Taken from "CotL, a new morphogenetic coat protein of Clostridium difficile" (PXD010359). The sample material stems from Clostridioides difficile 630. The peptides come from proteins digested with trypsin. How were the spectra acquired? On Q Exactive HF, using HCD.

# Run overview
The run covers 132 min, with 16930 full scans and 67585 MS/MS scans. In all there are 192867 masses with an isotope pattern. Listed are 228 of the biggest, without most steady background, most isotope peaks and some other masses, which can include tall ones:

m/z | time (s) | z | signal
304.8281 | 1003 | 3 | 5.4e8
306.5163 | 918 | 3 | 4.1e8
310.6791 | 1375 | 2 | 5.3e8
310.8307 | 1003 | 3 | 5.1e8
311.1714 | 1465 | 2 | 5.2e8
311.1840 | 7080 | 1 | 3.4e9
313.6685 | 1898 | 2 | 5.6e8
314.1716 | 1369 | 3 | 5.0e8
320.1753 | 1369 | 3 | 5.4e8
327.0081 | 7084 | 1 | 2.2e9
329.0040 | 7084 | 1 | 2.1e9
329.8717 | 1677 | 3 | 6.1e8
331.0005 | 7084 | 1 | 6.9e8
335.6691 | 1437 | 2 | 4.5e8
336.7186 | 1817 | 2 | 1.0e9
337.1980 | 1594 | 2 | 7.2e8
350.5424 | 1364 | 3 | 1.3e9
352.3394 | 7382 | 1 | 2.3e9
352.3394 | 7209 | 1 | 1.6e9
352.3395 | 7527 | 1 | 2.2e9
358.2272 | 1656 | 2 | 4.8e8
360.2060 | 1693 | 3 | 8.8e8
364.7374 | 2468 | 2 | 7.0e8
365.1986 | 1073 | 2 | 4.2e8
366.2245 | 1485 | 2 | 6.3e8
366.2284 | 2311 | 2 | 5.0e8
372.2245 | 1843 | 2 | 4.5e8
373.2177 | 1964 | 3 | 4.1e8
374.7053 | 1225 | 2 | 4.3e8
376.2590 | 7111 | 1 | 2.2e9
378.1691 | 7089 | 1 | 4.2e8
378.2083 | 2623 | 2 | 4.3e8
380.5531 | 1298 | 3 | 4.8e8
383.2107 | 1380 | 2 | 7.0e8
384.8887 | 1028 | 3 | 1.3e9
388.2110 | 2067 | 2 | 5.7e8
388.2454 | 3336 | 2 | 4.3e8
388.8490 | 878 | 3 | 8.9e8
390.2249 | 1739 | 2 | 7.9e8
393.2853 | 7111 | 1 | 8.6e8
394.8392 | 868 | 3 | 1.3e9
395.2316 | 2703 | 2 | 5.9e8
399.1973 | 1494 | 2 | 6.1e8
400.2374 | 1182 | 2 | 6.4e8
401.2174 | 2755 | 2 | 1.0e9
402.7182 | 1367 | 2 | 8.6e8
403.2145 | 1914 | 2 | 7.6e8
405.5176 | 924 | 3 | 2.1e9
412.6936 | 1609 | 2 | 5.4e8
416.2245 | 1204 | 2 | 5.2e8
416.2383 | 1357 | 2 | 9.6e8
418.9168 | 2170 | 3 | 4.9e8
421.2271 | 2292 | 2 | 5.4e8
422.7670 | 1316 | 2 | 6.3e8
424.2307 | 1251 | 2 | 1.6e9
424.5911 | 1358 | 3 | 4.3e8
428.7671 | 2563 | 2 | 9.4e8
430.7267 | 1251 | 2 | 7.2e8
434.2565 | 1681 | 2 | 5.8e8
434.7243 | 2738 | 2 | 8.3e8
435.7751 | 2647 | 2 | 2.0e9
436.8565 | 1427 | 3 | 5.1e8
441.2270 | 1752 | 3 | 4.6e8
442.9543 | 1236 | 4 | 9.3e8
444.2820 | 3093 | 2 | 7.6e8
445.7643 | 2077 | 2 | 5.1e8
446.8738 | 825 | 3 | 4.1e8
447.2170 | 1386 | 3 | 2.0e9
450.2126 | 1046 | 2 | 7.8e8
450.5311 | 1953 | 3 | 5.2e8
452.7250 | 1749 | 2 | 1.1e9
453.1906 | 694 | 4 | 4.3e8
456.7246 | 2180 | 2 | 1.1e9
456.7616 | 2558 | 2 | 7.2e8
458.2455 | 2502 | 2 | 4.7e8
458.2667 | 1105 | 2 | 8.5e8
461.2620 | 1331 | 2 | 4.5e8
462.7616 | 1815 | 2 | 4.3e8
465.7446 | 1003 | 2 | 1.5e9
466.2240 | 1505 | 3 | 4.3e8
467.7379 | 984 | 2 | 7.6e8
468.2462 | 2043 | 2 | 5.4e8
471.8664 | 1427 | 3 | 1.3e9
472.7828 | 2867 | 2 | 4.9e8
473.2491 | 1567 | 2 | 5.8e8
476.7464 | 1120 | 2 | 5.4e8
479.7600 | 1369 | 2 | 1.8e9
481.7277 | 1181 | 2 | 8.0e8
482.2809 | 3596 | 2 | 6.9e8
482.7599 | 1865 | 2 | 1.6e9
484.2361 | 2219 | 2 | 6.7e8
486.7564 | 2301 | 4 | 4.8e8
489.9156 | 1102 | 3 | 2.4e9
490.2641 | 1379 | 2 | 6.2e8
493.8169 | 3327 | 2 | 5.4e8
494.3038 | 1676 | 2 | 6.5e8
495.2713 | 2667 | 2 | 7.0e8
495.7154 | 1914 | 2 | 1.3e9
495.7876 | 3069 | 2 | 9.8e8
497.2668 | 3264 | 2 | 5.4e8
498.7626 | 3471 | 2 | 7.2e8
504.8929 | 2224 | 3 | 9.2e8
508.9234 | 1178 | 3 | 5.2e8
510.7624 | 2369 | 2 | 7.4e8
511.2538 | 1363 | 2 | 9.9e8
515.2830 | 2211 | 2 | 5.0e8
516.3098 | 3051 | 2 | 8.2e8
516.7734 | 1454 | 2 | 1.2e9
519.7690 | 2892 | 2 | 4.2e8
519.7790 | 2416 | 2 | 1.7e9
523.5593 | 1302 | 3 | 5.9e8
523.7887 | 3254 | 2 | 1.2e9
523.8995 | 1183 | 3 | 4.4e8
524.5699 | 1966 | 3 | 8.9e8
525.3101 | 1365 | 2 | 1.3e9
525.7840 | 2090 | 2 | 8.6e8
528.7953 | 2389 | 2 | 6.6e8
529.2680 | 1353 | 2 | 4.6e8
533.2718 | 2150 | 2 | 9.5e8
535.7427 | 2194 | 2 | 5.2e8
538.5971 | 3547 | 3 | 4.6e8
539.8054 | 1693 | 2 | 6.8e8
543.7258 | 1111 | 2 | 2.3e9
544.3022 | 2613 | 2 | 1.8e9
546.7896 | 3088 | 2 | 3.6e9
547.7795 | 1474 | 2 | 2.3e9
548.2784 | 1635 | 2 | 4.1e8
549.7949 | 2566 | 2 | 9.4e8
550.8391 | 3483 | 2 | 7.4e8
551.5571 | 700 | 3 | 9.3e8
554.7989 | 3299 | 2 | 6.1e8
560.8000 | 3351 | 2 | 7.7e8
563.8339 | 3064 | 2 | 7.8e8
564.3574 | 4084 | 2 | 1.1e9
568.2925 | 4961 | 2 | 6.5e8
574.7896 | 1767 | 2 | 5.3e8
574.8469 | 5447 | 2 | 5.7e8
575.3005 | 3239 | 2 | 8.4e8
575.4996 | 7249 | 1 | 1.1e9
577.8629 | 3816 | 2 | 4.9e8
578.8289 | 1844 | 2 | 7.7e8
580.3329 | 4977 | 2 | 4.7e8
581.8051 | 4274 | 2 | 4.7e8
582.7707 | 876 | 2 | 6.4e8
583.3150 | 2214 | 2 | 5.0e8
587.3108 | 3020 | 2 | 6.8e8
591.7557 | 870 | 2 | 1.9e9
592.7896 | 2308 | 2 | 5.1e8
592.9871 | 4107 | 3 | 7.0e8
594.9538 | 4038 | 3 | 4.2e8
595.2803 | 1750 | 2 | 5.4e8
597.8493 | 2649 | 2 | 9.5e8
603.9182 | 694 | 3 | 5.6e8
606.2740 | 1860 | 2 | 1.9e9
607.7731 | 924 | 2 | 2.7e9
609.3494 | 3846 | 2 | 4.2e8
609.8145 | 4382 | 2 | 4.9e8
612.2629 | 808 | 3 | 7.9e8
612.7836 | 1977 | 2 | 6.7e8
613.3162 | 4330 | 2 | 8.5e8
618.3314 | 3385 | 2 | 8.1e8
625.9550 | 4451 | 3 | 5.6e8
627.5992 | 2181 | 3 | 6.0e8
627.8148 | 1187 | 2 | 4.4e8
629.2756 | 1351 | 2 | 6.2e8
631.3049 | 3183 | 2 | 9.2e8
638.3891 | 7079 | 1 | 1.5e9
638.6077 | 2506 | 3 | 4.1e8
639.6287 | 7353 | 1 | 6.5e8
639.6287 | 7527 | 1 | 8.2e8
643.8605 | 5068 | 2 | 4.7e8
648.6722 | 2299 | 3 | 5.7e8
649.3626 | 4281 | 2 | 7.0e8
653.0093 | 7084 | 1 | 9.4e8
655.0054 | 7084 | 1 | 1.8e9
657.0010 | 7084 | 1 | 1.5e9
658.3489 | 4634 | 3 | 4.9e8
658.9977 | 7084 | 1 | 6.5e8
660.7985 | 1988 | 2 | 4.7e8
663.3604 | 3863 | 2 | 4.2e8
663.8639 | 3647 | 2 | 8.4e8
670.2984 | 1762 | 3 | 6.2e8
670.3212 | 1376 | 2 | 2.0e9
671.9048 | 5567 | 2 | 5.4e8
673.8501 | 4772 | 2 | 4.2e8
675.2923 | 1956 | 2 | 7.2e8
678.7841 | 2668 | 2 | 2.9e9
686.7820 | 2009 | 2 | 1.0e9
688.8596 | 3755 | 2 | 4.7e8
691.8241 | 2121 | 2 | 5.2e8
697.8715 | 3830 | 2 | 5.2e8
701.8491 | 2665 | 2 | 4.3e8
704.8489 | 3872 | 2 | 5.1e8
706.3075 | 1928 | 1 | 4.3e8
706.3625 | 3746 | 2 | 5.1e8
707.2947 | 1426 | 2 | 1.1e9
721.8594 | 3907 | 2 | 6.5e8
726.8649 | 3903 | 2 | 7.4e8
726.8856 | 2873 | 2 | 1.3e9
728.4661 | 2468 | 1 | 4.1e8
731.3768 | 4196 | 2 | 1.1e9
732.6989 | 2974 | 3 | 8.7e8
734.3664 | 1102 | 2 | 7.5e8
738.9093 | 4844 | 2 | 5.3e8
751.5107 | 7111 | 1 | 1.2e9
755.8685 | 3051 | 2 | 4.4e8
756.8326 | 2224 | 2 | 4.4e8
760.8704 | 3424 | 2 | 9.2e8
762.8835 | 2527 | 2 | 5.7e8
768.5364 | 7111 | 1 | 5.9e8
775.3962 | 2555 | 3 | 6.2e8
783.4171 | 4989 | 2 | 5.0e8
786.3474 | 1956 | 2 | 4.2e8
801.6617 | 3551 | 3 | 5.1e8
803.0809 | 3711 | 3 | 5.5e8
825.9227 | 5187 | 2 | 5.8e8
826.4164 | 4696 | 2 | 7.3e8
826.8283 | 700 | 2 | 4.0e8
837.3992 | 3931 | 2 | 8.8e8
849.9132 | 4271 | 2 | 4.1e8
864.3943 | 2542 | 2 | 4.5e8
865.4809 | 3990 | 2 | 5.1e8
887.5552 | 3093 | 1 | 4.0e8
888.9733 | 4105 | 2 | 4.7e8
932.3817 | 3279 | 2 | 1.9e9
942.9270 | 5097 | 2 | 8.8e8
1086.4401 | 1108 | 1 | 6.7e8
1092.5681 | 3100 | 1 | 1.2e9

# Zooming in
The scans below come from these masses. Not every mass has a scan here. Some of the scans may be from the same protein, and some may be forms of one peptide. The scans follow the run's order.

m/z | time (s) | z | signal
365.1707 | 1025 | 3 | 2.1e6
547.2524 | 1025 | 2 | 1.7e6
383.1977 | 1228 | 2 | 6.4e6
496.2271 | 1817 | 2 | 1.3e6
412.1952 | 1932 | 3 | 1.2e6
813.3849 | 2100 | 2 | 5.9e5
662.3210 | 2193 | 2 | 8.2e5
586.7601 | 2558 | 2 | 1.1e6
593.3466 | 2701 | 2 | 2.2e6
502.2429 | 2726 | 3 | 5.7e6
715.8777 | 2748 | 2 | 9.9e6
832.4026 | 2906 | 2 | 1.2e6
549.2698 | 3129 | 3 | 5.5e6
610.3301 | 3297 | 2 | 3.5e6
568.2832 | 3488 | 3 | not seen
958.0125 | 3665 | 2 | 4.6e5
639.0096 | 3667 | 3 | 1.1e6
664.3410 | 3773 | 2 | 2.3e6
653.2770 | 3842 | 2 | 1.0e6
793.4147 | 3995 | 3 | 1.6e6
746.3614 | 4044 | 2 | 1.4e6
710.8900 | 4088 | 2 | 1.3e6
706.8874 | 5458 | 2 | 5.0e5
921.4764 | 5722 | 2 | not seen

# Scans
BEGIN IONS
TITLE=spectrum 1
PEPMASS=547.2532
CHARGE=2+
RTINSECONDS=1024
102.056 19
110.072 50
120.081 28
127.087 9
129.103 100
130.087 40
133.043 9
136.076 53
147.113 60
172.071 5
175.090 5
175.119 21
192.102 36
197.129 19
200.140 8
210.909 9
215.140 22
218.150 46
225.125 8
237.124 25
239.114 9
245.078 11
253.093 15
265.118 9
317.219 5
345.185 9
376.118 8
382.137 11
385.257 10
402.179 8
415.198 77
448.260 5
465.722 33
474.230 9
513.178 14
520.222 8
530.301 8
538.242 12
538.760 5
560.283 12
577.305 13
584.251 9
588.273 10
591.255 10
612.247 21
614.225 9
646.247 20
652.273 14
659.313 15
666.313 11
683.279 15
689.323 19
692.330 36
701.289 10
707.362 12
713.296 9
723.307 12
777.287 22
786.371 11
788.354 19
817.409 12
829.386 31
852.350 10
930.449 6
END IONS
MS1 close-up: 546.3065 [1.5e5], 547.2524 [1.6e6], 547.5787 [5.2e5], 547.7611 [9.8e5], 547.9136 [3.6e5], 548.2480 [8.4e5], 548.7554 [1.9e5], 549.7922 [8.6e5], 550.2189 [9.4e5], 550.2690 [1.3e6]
Sequence: YTHDEMVAK, 0.99
Explained peaks: 147.11 = y1, 218.15 = y2, 317.22 = y3, 448.26 = y4, 577.31 = y5, 692.33 = y6, 829.39 = y7, 415.20 = y7 2+, 465.72 = y8 2+, 265.12 = b2, 402.18 = b3, 646.25 = b5, 777.29 = b6, 129.10 = y1-H2O, 130.09 = y1-NH3, 200.14 = y2-H2O, 237.12 = a2, 239.11 = int. TH, 245.08 = int. DE, 253.09 = int. HD, 376.12 = int. DEM, 382.14 = int. HDE, 513.18 = int. HDEM, 102.06 = immonium E, 110.07 = immonium H, 136.08 = immonium Y

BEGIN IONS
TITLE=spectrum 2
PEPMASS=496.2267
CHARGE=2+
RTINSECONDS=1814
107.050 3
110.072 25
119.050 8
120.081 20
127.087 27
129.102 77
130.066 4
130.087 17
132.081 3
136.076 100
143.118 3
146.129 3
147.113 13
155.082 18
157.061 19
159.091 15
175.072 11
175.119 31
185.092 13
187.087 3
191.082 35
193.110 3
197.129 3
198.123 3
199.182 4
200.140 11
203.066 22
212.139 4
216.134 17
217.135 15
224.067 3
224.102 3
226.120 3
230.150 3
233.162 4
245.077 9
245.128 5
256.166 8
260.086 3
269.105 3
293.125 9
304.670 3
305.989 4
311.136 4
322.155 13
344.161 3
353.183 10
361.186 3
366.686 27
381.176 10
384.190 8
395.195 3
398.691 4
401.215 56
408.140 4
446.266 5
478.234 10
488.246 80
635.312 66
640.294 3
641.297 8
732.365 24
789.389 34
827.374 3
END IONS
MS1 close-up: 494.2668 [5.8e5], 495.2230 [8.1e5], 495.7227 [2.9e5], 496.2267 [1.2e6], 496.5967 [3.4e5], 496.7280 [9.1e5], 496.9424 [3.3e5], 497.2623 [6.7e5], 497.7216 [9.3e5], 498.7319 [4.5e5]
Sequence: SDGPFSPER, 0.99
Explained peaks: 175.12 = y1, 401.22 = y3, 488.25 = y4, 635.31 = y5, 732.37 = y6, 366.69 = y6 2+, 789.39 = y7, 395.20 = y7 2+, 203.07 = b2, 260.09 = b3, 384.19 = y3-NH3, 175.07 = a2, 120.08 = immonium F

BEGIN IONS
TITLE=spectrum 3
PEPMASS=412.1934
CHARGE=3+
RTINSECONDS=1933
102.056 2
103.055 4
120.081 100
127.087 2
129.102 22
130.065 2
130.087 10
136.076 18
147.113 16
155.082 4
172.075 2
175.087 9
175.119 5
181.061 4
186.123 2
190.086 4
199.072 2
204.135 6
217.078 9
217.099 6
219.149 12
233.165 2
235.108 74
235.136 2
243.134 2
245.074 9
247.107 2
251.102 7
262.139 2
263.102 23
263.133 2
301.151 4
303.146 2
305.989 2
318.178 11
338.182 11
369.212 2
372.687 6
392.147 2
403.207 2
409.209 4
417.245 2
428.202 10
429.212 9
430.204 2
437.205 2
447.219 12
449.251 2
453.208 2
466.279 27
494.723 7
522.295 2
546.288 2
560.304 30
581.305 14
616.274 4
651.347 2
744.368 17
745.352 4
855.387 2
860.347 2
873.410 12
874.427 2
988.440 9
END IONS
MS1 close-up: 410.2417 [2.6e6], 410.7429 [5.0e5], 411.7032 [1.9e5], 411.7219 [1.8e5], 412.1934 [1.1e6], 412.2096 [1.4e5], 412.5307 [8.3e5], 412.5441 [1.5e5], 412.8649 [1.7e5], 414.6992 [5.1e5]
Sequence: VFDEYDYRK, 0.90
Explained peaks: 147.11 = y1, 466.28 = y3, 581.31 = y4, 744.37 = y5, 372.69 = y5 2+, 873.41 = y6, 437.21 = y6 2+, 988.44 = y7, 494.72 = y7 2+, 129.10 = y1-H2O, 130.09 = y1-NH3, 449.25 = y3-NH3, 428.20 = y6-H2O 2+, 219.15 = a2, 235.11 = int. FD-CO, 263.10 = int. FD, 392.15 = int. FDE, 102.06 = immonium E, 120.08 = immonium F, 136.08 = immonium Y

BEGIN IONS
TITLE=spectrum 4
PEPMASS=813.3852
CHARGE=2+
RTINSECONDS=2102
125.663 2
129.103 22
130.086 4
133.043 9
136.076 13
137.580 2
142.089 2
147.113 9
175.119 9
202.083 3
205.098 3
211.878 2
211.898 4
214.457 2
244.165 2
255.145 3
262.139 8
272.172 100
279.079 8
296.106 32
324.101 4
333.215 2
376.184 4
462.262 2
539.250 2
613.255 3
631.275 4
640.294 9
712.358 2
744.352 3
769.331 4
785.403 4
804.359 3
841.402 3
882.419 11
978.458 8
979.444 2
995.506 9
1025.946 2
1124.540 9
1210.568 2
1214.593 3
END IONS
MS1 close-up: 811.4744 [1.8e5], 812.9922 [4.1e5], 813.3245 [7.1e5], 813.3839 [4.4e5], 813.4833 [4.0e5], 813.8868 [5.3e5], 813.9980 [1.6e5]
Sequence: SNDGKEILETYNDK, 0.99
Explained peaks: 147.11 = y1, 262.14 = y2, 376.18 = y3, 539.25 = y4, 640.29 = y5, 769.33 = y6, 882.42 = y7, 995.51 = y8, 1124.54 = y9, 202.08 = b2, 631.28 = b6, 744.35 = b7, 129.10 = y1-H2O, 130.09 = y1-NH3, 613.26 = b6-H2O, 136.08 = immonium Y

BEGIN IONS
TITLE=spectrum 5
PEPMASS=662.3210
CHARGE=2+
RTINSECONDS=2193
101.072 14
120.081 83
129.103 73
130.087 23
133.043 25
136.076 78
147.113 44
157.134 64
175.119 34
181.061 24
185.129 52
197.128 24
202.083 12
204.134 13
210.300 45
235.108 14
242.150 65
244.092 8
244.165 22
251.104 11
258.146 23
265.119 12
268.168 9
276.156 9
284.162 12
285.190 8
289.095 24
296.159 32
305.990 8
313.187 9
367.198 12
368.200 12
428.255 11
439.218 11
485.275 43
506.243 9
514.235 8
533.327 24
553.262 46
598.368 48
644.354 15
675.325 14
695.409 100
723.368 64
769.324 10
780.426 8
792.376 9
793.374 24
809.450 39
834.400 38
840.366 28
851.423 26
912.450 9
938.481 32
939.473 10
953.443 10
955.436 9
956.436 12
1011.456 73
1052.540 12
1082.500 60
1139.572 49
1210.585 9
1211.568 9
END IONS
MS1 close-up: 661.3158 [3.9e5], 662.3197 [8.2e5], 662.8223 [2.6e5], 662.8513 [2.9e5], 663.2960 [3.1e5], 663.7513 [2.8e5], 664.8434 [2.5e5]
Sequence: GALAC(cam)QGINYEK, 0.99
Explained peaks: 147.11 = y1, 276.16 = y2, 439.22 = y3, 553.26 = y4, 723.37 = y6, 851.42 = y7, 1011.46 = y8, 1082.50 = y9, 242.15 = b3, 313.19 = b4, 129.10 = y1-H2O, 130.09 = y1-NH3, 258.15 = y2-H2O, 834.40 = y7-NH3, 101.07 = a2, 285.19 = a4, 133.04 = immonium C(cam), 136.08 = immonium Y

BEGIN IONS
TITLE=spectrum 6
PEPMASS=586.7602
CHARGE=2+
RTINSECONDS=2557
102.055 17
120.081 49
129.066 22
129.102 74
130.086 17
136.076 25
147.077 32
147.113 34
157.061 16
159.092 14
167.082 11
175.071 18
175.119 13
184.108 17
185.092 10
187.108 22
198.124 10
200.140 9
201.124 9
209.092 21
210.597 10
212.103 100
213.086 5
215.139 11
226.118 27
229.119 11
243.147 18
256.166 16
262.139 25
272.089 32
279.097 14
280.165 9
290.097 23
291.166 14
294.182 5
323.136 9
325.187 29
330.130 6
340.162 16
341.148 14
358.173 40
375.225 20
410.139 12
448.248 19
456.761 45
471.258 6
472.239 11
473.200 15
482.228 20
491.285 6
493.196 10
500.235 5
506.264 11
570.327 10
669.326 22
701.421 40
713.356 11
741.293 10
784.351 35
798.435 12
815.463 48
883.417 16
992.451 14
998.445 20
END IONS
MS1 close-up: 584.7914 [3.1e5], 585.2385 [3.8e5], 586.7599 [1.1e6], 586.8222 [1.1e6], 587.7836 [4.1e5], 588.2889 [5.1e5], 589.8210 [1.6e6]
Sequence: SSDVDYMIDK, 0.99
Explained peaks: 147.11 = y1, 262.14 = y2, 375.23 = y3, 506.26 = y4, 669.33 = y5, 784.35 = y6, 883.42 = y7, 998.45 = y8, 175.07 = b2, 290.10 = b3, 129.10 = y1-H2O, 130.09 = y1-NH3, 157.06 = b2-H2O, 272.09 = b3-H2O, 147.08 = a2, 330.13 = int. DVD, 410.14 = int. DYM, 136.08 = immonium Y

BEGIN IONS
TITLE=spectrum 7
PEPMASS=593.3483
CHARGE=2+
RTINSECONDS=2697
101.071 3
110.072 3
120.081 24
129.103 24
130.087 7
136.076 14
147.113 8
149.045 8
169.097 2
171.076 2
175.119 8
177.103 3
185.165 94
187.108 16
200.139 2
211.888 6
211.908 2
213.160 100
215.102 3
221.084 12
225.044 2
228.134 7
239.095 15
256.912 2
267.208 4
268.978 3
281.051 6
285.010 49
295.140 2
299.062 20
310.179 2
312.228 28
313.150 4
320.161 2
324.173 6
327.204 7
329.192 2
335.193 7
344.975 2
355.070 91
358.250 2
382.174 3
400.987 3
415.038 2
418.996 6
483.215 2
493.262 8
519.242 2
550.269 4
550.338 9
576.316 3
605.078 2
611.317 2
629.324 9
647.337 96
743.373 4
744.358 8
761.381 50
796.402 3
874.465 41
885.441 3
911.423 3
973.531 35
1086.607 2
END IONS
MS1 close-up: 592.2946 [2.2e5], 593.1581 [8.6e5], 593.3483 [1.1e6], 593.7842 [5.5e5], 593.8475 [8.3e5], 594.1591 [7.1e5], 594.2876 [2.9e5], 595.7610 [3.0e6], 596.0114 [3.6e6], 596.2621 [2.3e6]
Sequence: VLVINPGGTSTK, 0.99
Explained peaks: 147.11 = y1, 335.19 = y3, 493.26 = y5, 647.34 = y7, 324.17 = y7 2+, 761.38 = y8, 874.47 = y9, 973.53 = y10, 1086.61 = y11, 213.16 = b2, 312.23 = b3, 129.10 = y1-H2O, 130.09 = y1-NH3, 629.32 = y7-H2O, 743.37 = y8-H2O, 744.36 = y8-NH3, 185.17 = a2, 200.14 = int. IN-CO, 228.13 = int. IN, 313.15 = int. PGGT, 327.20 = int. VIN

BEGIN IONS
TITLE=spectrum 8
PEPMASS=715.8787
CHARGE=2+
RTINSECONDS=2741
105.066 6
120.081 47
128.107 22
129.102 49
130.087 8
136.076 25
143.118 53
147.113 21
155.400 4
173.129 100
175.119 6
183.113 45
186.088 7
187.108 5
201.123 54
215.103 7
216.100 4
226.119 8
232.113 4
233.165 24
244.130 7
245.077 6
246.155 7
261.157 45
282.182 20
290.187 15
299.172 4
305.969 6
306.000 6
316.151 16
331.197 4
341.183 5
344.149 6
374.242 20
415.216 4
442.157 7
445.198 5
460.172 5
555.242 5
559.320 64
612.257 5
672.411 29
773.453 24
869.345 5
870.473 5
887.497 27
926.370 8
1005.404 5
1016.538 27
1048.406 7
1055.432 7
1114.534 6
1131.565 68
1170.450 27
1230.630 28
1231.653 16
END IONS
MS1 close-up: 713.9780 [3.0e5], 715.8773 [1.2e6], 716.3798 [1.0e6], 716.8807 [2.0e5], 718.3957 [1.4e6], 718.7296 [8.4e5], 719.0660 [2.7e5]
Sequence: VTVDENTIGQINK, 0.99
Explained peaks: 147.11 = y1, 261.16 = y2, 374.24 = y3, 559.32 = y5, 672.41 = y6, 773.45 = y7, 887.50 = y8, 1016.54 = y9, 1131.57 = y10, 1230.63 = y11, 201.12 = b2, 415.22 = b4, 129.10 = y1-H2O, 130.09 = y1-NH3, 244.13 = y2-NH3, 870.47 = y8-NH3, 1114.53 = y10-NH3, 183.11 = b2-H2O, 282.18 = b3-H2O, 173.13 = a2, 186.09 = int. GQ, 187.11 = int. VD-CO, 215.10 = int. VD, 216.10 = int. NT, 245.08 = int. DE, 299.17 = int. IGQ, 316.15 = int. TVD, 344.15 = int. VDE

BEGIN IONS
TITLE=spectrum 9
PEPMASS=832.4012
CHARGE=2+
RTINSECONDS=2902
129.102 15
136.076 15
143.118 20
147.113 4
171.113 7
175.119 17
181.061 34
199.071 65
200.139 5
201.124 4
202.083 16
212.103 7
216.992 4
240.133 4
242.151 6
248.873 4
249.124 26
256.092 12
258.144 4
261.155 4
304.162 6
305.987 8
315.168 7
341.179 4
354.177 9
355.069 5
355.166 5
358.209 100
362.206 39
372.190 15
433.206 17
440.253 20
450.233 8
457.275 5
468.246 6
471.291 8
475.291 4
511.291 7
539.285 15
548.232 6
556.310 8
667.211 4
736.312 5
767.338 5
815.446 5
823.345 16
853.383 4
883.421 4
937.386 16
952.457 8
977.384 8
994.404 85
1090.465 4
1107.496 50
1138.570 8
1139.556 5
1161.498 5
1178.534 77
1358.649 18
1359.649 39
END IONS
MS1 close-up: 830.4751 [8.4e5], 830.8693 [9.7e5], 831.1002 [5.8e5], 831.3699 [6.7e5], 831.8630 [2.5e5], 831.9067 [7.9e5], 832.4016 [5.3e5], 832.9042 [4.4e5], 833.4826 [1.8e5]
Sequence: GLSNIALGNSTSDEER selected as M+1, 0.99
Explained peaks: 175.12 = y1, 304.16 = y2, 433.21 = y3, 548.23 = y4, 736.31 = y6, 823.35 = y7, 937.39 = y8, 994.40 = y9, 1107.50 = y10, 1178.53 = y11, 171.11 = b2, 258.14 = b3, 372.19 = b4, 556.31 = b6, 1359.65 = b14, 977.38 = y9-NH3, 1090.47 = y10-NH3, 1161.50 = y11-NH3, 240.13 = b3-H2O, 354.18 = b4-H2O, 355.17 = b4-NH3, 468.25 = b5-NH3, 539.29 = b6-NH3, 143.12 = a2, 201.12 = int. LS, 202.08 = int. SN, 242.15 = int. ALG, 315.17 = int. LSN

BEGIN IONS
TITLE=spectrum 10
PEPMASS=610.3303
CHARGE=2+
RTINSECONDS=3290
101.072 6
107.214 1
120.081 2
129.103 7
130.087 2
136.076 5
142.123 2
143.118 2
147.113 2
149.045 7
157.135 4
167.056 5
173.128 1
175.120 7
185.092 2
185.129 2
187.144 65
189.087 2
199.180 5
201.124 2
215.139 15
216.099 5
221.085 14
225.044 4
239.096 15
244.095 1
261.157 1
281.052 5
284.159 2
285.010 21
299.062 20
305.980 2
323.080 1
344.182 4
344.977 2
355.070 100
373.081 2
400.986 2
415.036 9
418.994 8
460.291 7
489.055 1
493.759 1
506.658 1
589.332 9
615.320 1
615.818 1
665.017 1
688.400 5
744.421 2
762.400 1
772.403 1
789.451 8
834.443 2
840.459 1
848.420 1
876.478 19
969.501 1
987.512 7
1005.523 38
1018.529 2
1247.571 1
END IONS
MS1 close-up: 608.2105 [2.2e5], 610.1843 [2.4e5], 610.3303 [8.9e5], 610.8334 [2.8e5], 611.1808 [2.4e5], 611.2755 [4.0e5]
Sequence: TIESTVETAIR, 0.99
Explained peaks: 175.12 = y1, 460.29 = y4, 589.33 = y5, 688.40 = y6, 789.45 = y7, 876.48 = y8, 1005.52 = y9, 215.14 = b2, 344.18 = b3, 987.51 = y9-H2O, 187.14 = a2

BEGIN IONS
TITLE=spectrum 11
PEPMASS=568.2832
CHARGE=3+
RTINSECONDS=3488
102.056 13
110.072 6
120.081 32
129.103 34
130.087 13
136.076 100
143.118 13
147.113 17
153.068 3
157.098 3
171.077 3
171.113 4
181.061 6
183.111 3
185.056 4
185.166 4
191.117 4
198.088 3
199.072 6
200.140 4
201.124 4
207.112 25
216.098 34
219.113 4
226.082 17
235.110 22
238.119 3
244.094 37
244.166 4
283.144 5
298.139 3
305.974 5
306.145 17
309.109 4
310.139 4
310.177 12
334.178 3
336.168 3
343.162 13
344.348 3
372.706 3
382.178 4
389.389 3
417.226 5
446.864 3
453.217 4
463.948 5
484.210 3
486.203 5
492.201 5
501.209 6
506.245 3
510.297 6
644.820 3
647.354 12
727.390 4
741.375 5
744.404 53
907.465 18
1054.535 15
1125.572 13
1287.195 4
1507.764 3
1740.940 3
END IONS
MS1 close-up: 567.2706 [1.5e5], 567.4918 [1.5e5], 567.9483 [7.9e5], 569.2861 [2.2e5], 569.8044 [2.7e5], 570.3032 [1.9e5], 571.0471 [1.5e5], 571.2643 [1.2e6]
Sequence: NEVAYAFYPHTVYK selected as M+1, 0.99
Explained peaks: 147.11 = y1, 310.18 = y2, 510.30 = y4, 647.35 = y5, 744.40 = y6, 372.71 = y6 2+, 907.47 = y7, 1054.54 = y8, 1125.57 = y9, 644.82 = y10 2+, 244.09 = b2, 343.16 = b3, 129.10 = y1-H2O, 130.09 = y1-NH3, 226.08 = b2-H2O, 216.10 = a2, 143.12 = int. VA-CO, 171.11 = int. VA, 191.12 = int. AF-CO, 201.12 = int. TV, 207.11 = int. AY-CO, 219.11 = int. AF, 235.11 = int. AY, 306.15 = int. AYA, 334.18 = int. VAY, 336.17 = int. PHT, 382.18 = int. YAF, 453.22 = int. AYAF, 102.06 = immonium E, 110.07 = immonium H, 120.08 = immonium F, 136.08 = immonium Y

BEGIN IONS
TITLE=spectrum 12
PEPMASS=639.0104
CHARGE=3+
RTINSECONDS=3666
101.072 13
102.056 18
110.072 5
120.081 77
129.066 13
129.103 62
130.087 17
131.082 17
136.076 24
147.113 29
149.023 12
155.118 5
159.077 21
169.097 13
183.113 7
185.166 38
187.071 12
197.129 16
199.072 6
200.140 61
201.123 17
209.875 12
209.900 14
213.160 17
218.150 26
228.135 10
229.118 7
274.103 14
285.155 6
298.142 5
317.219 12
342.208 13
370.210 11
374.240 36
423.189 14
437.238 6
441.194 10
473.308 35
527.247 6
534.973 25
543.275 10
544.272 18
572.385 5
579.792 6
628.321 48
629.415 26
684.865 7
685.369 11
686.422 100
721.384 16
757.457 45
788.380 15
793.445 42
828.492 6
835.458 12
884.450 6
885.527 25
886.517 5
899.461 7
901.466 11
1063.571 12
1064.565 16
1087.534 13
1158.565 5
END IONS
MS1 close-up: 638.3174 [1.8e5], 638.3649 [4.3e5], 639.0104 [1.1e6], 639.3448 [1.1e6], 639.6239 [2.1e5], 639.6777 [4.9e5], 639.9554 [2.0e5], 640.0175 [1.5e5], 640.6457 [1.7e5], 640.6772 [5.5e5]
Sequence: ASGESIKDIEGAAGGVVGVAK, 0.99
Explained peaks: 147.11 = y1, 218.15 = y2, 317.22 = y3, 374.24 = y4, 473.31 = y5, 572.39 = y6, 686.42 = y8, 757.46 = y9, 828.49 = y10, 885.53 = y11, 159.08 = b2, 788.38 = b8, 901.47 = b9, 1087.53 = b11, 544.27 = b11 2+, 1158.57 = b12, 579.79 = b12 2+, 129.10 = y1-H2O, 130.09 = y1-NH3, 200.14 = y2-H2O, 201.12 = y2-NH3, 527.25 = b6-H2O, 884.45 = b9-NH3, 131.08 = a2, 228.14 = int. GVA, 274.10 = int. SGE, 285.16 = int. AGGV, 102.06 = immonium E

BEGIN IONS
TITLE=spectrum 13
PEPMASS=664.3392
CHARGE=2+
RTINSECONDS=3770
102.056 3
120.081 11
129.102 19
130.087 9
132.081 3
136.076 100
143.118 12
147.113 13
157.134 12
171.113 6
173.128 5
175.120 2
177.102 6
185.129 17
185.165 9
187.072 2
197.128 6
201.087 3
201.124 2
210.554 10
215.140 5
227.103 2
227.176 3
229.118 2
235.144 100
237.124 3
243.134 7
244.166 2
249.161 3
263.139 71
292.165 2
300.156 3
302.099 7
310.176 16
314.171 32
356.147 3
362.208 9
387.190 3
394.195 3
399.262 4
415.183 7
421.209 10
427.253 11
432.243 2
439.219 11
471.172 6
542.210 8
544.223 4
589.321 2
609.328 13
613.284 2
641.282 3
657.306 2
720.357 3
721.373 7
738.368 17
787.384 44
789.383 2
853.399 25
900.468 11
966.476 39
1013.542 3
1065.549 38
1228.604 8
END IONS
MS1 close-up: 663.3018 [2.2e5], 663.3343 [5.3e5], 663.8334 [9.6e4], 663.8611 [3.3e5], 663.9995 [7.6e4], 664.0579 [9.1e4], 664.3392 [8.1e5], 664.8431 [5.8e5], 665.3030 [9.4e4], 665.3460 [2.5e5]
Sequence: VYVLDEGIEYK, 0.90
Explained peaks: 147.11 = y1, 310.18 = y2, 439.22 = y3, 609.33 = y5, 738.37 = y6, 853.40 = y7, 966.48 = y8, 1065.55 = y9, 1228.60 = y10, 263.14 = b2, 362.21 = b3, 129.10 = y1-H2O, 130.09 = y1-NH3, 292.17 = y2-H2O, 421.21 = y3-H2O, 720.36 = y6-H2O, 235.14 = a2, 143.12 = int. GI-CO, 171.11 = int. GI, 187.07 = int. EG, 201.12 = int. LD-CO, 215.14 = int. IE-CO, 229.12 = int. LD, 243.13 = int. IE, 300.16 = int. EGI, 302.10 = int. DEG, 415.18 = int. LDEG, 102.06 = immonium E, 136.08 = immonium Y

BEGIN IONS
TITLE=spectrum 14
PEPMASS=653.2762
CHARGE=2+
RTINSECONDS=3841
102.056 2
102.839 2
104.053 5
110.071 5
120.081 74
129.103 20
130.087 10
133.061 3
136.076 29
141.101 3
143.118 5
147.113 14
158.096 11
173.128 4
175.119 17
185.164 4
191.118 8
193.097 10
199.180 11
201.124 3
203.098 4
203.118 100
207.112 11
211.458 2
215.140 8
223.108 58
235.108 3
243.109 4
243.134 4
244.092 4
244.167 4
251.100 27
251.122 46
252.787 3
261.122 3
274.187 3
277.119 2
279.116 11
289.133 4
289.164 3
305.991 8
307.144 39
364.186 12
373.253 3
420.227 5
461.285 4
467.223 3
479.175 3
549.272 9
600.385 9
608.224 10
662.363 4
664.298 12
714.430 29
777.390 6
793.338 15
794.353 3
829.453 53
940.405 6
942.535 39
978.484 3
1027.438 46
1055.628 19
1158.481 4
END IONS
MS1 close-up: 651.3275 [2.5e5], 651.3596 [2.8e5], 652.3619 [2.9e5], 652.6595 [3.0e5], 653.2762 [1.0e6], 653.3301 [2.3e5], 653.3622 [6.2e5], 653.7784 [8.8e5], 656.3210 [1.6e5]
Sequence: FMSFEDEIC(cam)K, 0.99
Explained peaks: 147.11 = y1, 307.14 = y2, 420.23 = y3, 549.27 = y4, 664.30 = y5, 793.34 = y6, 940.41 = y7, 1027.44 = y8, 1158.48 = y9, 279.12 = b2, 129.10 = y1-H2O, 130.09 = y1-NH3, 289.13 = y2-H2O, 251.12 = a2, 479.18 = int. SFED, 102.06 = immonium E, 104.05 = immonium M, 120.08 = immonium F

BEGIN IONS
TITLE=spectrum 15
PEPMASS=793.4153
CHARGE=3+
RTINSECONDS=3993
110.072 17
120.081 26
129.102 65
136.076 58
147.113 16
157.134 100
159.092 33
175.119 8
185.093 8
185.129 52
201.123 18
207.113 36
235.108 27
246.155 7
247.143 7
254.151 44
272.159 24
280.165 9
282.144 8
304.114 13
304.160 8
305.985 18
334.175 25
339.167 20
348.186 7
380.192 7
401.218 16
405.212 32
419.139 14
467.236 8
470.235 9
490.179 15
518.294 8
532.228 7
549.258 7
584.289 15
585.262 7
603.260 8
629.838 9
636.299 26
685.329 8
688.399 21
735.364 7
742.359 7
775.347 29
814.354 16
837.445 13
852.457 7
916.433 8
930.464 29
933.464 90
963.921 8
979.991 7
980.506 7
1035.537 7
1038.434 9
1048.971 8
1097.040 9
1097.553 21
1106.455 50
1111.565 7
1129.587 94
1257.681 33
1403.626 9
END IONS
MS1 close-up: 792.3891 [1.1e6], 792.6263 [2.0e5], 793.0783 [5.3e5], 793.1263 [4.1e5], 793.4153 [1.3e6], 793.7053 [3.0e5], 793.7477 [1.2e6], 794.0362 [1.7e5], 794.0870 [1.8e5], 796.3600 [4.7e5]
Sequence: ALSFVADSTDIKPVPTVSNSNSK selected as M+1, 0.99
Explained peaks: 147.11 = y1, 348.19 = y3, 549.26 = y5, 636.30 = y6, 735.36 = y7, 933.46 = y9, 467.24 = y9 2+, 1129.59 = y11, 1257.68 = y12, 837.45 = y16 2+, 930.46 = y18 2+, 979.99 = y19 2+, 1097.04 = y21 2+, 185.13 = b2, 272.16 = b3, 518.29 = b5, 129.10 = y1-H2O, 532.23 = y5-NH3, 916.43 = y9-NH3, 1111.57 = y11-H2O, 254.15 = b3-H2O, 401.22 = b4-H2O, 157.13 = a2, 201.12 = int. LS, 207.11 = int. SF-CO, 235.11 = int. SF, 247.14 = int. FV, 304.11 = int. DST, 334.18 = int. SFV, 405.21 = int. SFVA, 419.14 = int. DSTD, 120.08 = immonium F

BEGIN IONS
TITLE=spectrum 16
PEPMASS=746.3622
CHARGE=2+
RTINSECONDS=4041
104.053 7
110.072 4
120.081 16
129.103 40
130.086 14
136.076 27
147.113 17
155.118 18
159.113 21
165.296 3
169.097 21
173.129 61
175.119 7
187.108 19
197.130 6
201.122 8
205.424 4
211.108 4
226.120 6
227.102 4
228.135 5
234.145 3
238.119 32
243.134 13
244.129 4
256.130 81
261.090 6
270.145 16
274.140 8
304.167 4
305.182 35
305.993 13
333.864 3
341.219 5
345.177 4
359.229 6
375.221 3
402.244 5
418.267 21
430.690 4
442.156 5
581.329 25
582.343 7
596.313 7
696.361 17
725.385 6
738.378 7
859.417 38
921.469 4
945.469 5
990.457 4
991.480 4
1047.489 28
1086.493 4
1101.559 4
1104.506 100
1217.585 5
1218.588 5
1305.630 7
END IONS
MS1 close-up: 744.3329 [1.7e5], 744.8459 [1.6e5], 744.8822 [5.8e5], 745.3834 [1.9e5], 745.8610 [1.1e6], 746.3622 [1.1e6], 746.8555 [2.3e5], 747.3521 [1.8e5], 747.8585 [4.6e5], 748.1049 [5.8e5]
Sequence: VSSIGGMYDYLGTK selected as M+1, 0.99
Explained peaks: 147.11 = y1, 305.18 = y3, 418.27 = y4, 581.33 = y5, 696.36 = y6, 859.42 = y7, 990.46 = y8, 1047.49 = y9, 1104.51 = y10, 1217.59 = y11, 187.11 = b2, 274.14 = b3, 129.10 = y1-H2O, 130.09 = y1-NH3, 1086.49 = y10-H2O, 169.10 = b2-H2O, 256.13 = b3-H2O, 159.11 = a2, 173.13 = int. SI-CO, 201.12 = int. SI, 228.14 = int. IGG, 345.18 = int. SSIG, 104.05 = immonium M, 136.08 = immonium Y, 1218.59 = y11 isotope

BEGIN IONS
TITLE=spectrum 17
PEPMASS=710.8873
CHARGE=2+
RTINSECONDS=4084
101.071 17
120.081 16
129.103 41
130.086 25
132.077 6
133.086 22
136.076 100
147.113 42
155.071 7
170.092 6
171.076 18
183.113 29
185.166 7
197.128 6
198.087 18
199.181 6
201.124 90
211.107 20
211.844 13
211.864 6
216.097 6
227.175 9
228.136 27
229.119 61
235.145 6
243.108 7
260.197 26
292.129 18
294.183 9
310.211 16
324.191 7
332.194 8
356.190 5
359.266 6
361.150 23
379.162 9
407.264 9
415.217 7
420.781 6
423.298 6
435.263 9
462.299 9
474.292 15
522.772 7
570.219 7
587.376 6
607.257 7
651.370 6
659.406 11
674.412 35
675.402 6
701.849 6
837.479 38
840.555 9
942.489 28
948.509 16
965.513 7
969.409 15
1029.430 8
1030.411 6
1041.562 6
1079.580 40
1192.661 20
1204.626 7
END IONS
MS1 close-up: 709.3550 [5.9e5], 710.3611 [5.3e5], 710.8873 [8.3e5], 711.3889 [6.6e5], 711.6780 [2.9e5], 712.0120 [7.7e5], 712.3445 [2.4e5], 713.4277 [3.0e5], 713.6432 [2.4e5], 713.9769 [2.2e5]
Sequence: EVINQYSIDVIK, 0.99
Explained peaks: 147.11 = y1, 260.20 = y2, 359.27 = y3, 474.29 = y4, 587.38 = y5, 674.41 = y6, 837.48 = y7, 1079.58 = y9, 1192.66 = y10, 229.12 = b2, 129.10 = y1-H2O, 130.09 = y1-NH3, 948.51 = y8-NH3, 211.11 = b2-H2O, 324.19 = b3-H2O, 201.12 = a2, 228.14 = int. IN, 243.11 = int. NQ, 292.13 = int. QY, 415.22 = int. SIDV, 101.07 = immonium Q, 136.08 = immonium Y
Likely co-fragmented peptide: QSYVYQYDLLK, charge 2, m/z 710.36; its peaks: 216.10 = b2, 379.16 = b3, 651.37 = y5, 1041.56 = y8, 1204.63 = y9

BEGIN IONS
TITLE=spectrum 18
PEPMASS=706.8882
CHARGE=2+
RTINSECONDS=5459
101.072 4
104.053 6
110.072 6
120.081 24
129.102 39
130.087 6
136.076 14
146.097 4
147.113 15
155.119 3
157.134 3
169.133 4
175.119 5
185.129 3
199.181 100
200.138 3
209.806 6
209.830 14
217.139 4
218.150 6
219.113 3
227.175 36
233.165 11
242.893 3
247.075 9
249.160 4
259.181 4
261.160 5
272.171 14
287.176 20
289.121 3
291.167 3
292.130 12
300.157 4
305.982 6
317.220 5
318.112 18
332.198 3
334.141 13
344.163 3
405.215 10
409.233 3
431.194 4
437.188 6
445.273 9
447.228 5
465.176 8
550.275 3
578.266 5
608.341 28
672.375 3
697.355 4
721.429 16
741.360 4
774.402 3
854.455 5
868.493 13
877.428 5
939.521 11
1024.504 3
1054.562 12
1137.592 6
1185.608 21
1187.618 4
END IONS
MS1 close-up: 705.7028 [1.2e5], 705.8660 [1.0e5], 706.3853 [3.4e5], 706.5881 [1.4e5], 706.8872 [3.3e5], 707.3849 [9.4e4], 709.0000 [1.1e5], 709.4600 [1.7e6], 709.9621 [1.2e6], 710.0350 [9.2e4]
Sequence: LIMDAFIYQVAK selected as M+1, 0.99
Explained peaks: 147.11 = y1, 218.15 = y2, 317.22 = y3, 445.27 = y4, 608.34 = y5, 721.43 = y6, 868.49 = y7, 939.52 = y8, 1054.56 = y9, 1185.61 = y10, 227.18 = b2, 129.10 = y1-H2O, 130.09 = y1-NH3, 200.14 = y2-H2O, 199.18 = a2, 219.11 = int. AF, 233.17 = int. FI-CO, 247.08 = int. MD, 261.16 = int. FI, 292.13 = int. YQ, 318.11 = int. MDA, 332.20 = int. AFI, 334.14 = int. DAF, 405.22 = int. IYQ, 431.19 = int. IMDA, 447.23 = int. DAFI, 101.07 = immonium Q, 104.05 = immonium M, 120.08 = immonium F, 136.08 = immonium Y

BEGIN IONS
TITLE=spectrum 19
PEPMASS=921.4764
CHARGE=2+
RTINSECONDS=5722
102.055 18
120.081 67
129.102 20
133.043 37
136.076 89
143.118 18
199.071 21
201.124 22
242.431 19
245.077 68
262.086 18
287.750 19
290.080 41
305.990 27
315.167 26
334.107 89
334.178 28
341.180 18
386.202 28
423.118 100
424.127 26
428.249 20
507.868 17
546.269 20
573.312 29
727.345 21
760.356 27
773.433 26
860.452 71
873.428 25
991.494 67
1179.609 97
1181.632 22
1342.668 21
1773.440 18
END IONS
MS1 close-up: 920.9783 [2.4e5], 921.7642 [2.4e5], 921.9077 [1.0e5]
Sequence: SGGLLAYPLIELC(cam)YSGK selected as M+1, 0.85 / none of these, 0.15
Explained peaks: 727.35 = y6, 1179.61 = y10, 1342.67 = y11, 315.17 = b4, 428.25 = b5, 129.10 = y1-H2O, 102.06 = immonium E, 133.04 = immonium C(cam), 136.08 = immonium Y

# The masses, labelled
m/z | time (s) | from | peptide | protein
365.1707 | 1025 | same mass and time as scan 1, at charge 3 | YTHDEMVAK | buk1
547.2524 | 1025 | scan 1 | YTHDEMVAK | buk1
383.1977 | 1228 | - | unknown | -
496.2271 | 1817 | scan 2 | SDGPFSPER | buk1
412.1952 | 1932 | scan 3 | VFDEYDYRK | buk1
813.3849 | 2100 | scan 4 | SNDGKEILETYNDK | nrdE
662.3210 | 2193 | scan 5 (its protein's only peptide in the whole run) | GALAC(cam)QGINYEK | ABC-type transport system, sugar-family extracellular solute-binding protein (Q18A65) (rests on one peptide)
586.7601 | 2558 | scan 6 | SSDVDYMIDK | dtd
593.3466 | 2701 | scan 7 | VLVINPGGTSTK | buk1
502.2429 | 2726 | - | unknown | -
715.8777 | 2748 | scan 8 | VTVDENTIGQINK | dtd
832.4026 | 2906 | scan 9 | GLSNIALGNSTSDEER selected as M+1 | Ethanolamine utilization protein (Q187N1)
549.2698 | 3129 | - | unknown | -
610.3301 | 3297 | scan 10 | TIESTVETAIR | nrdE
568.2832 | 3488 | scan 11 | NEVAYAFYPHTVYK selected as M+1 | nrdE
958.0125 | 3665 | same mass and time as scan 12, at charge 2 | ASGESIKDIEGAAGGVVGVAK | nrdE
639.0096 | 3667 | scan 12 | ASGESIKDIEGAAGGVVGVAK | nrdE
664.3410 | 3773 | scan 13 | VYVLDEGIEYK | Ethanolamine utilization protein (Q187N1)
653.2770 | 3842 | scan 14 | FMSFEDEIC(cam)K | Ethanolamine utilization protein (Q187N1)
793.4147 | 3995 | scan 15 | ALSFVADSTDIKPVPTVSNSNSK selected as M+1 | nrdE
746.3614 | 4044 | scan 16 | VSSIGGMYDYLGTK selected as M+1 | buk1
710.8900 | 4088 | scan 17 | EVINQYSIDVIK | nrdE
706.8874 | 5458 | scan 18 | LIMDAFIYQVAK selected as M+1 | buk1
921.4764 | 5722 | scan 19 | SGGLLAYPLIELC(cam)YSGK selected as M+1 | buk1

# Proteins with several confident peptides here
- Scans 1, 2, 3, 7, 16, 18 and 19: 7 peptides of Probable butyrate kinase (buk1, Q182B0). These scans cover residues 3-14, 42-50, 204-252 and 270-281 of its 352 residues.
- Scans 4, 10, 11, 12, 15 and 17: 6 peptides of Ribonucleoside-diphosphate reductase (nrdE, Q184I5). These scans cover residues 62-73, 103-116, 203-223, 290-303 and 419-452 of its 699 residues.
- Scans 6 and 8: 2 peptides of D-aminoacyl-tRNA deacylase (dtd, Q183H9). These scans cover residues 13-25 and 39-48 of its 149 residues.
- Scans 9, 13 and 14: 3 peptides of Ethanolamine utilization protein (CD630_19210, Q187N1). These scans cover residues 73-88, 100-110 and 124-133 of its 241 residues.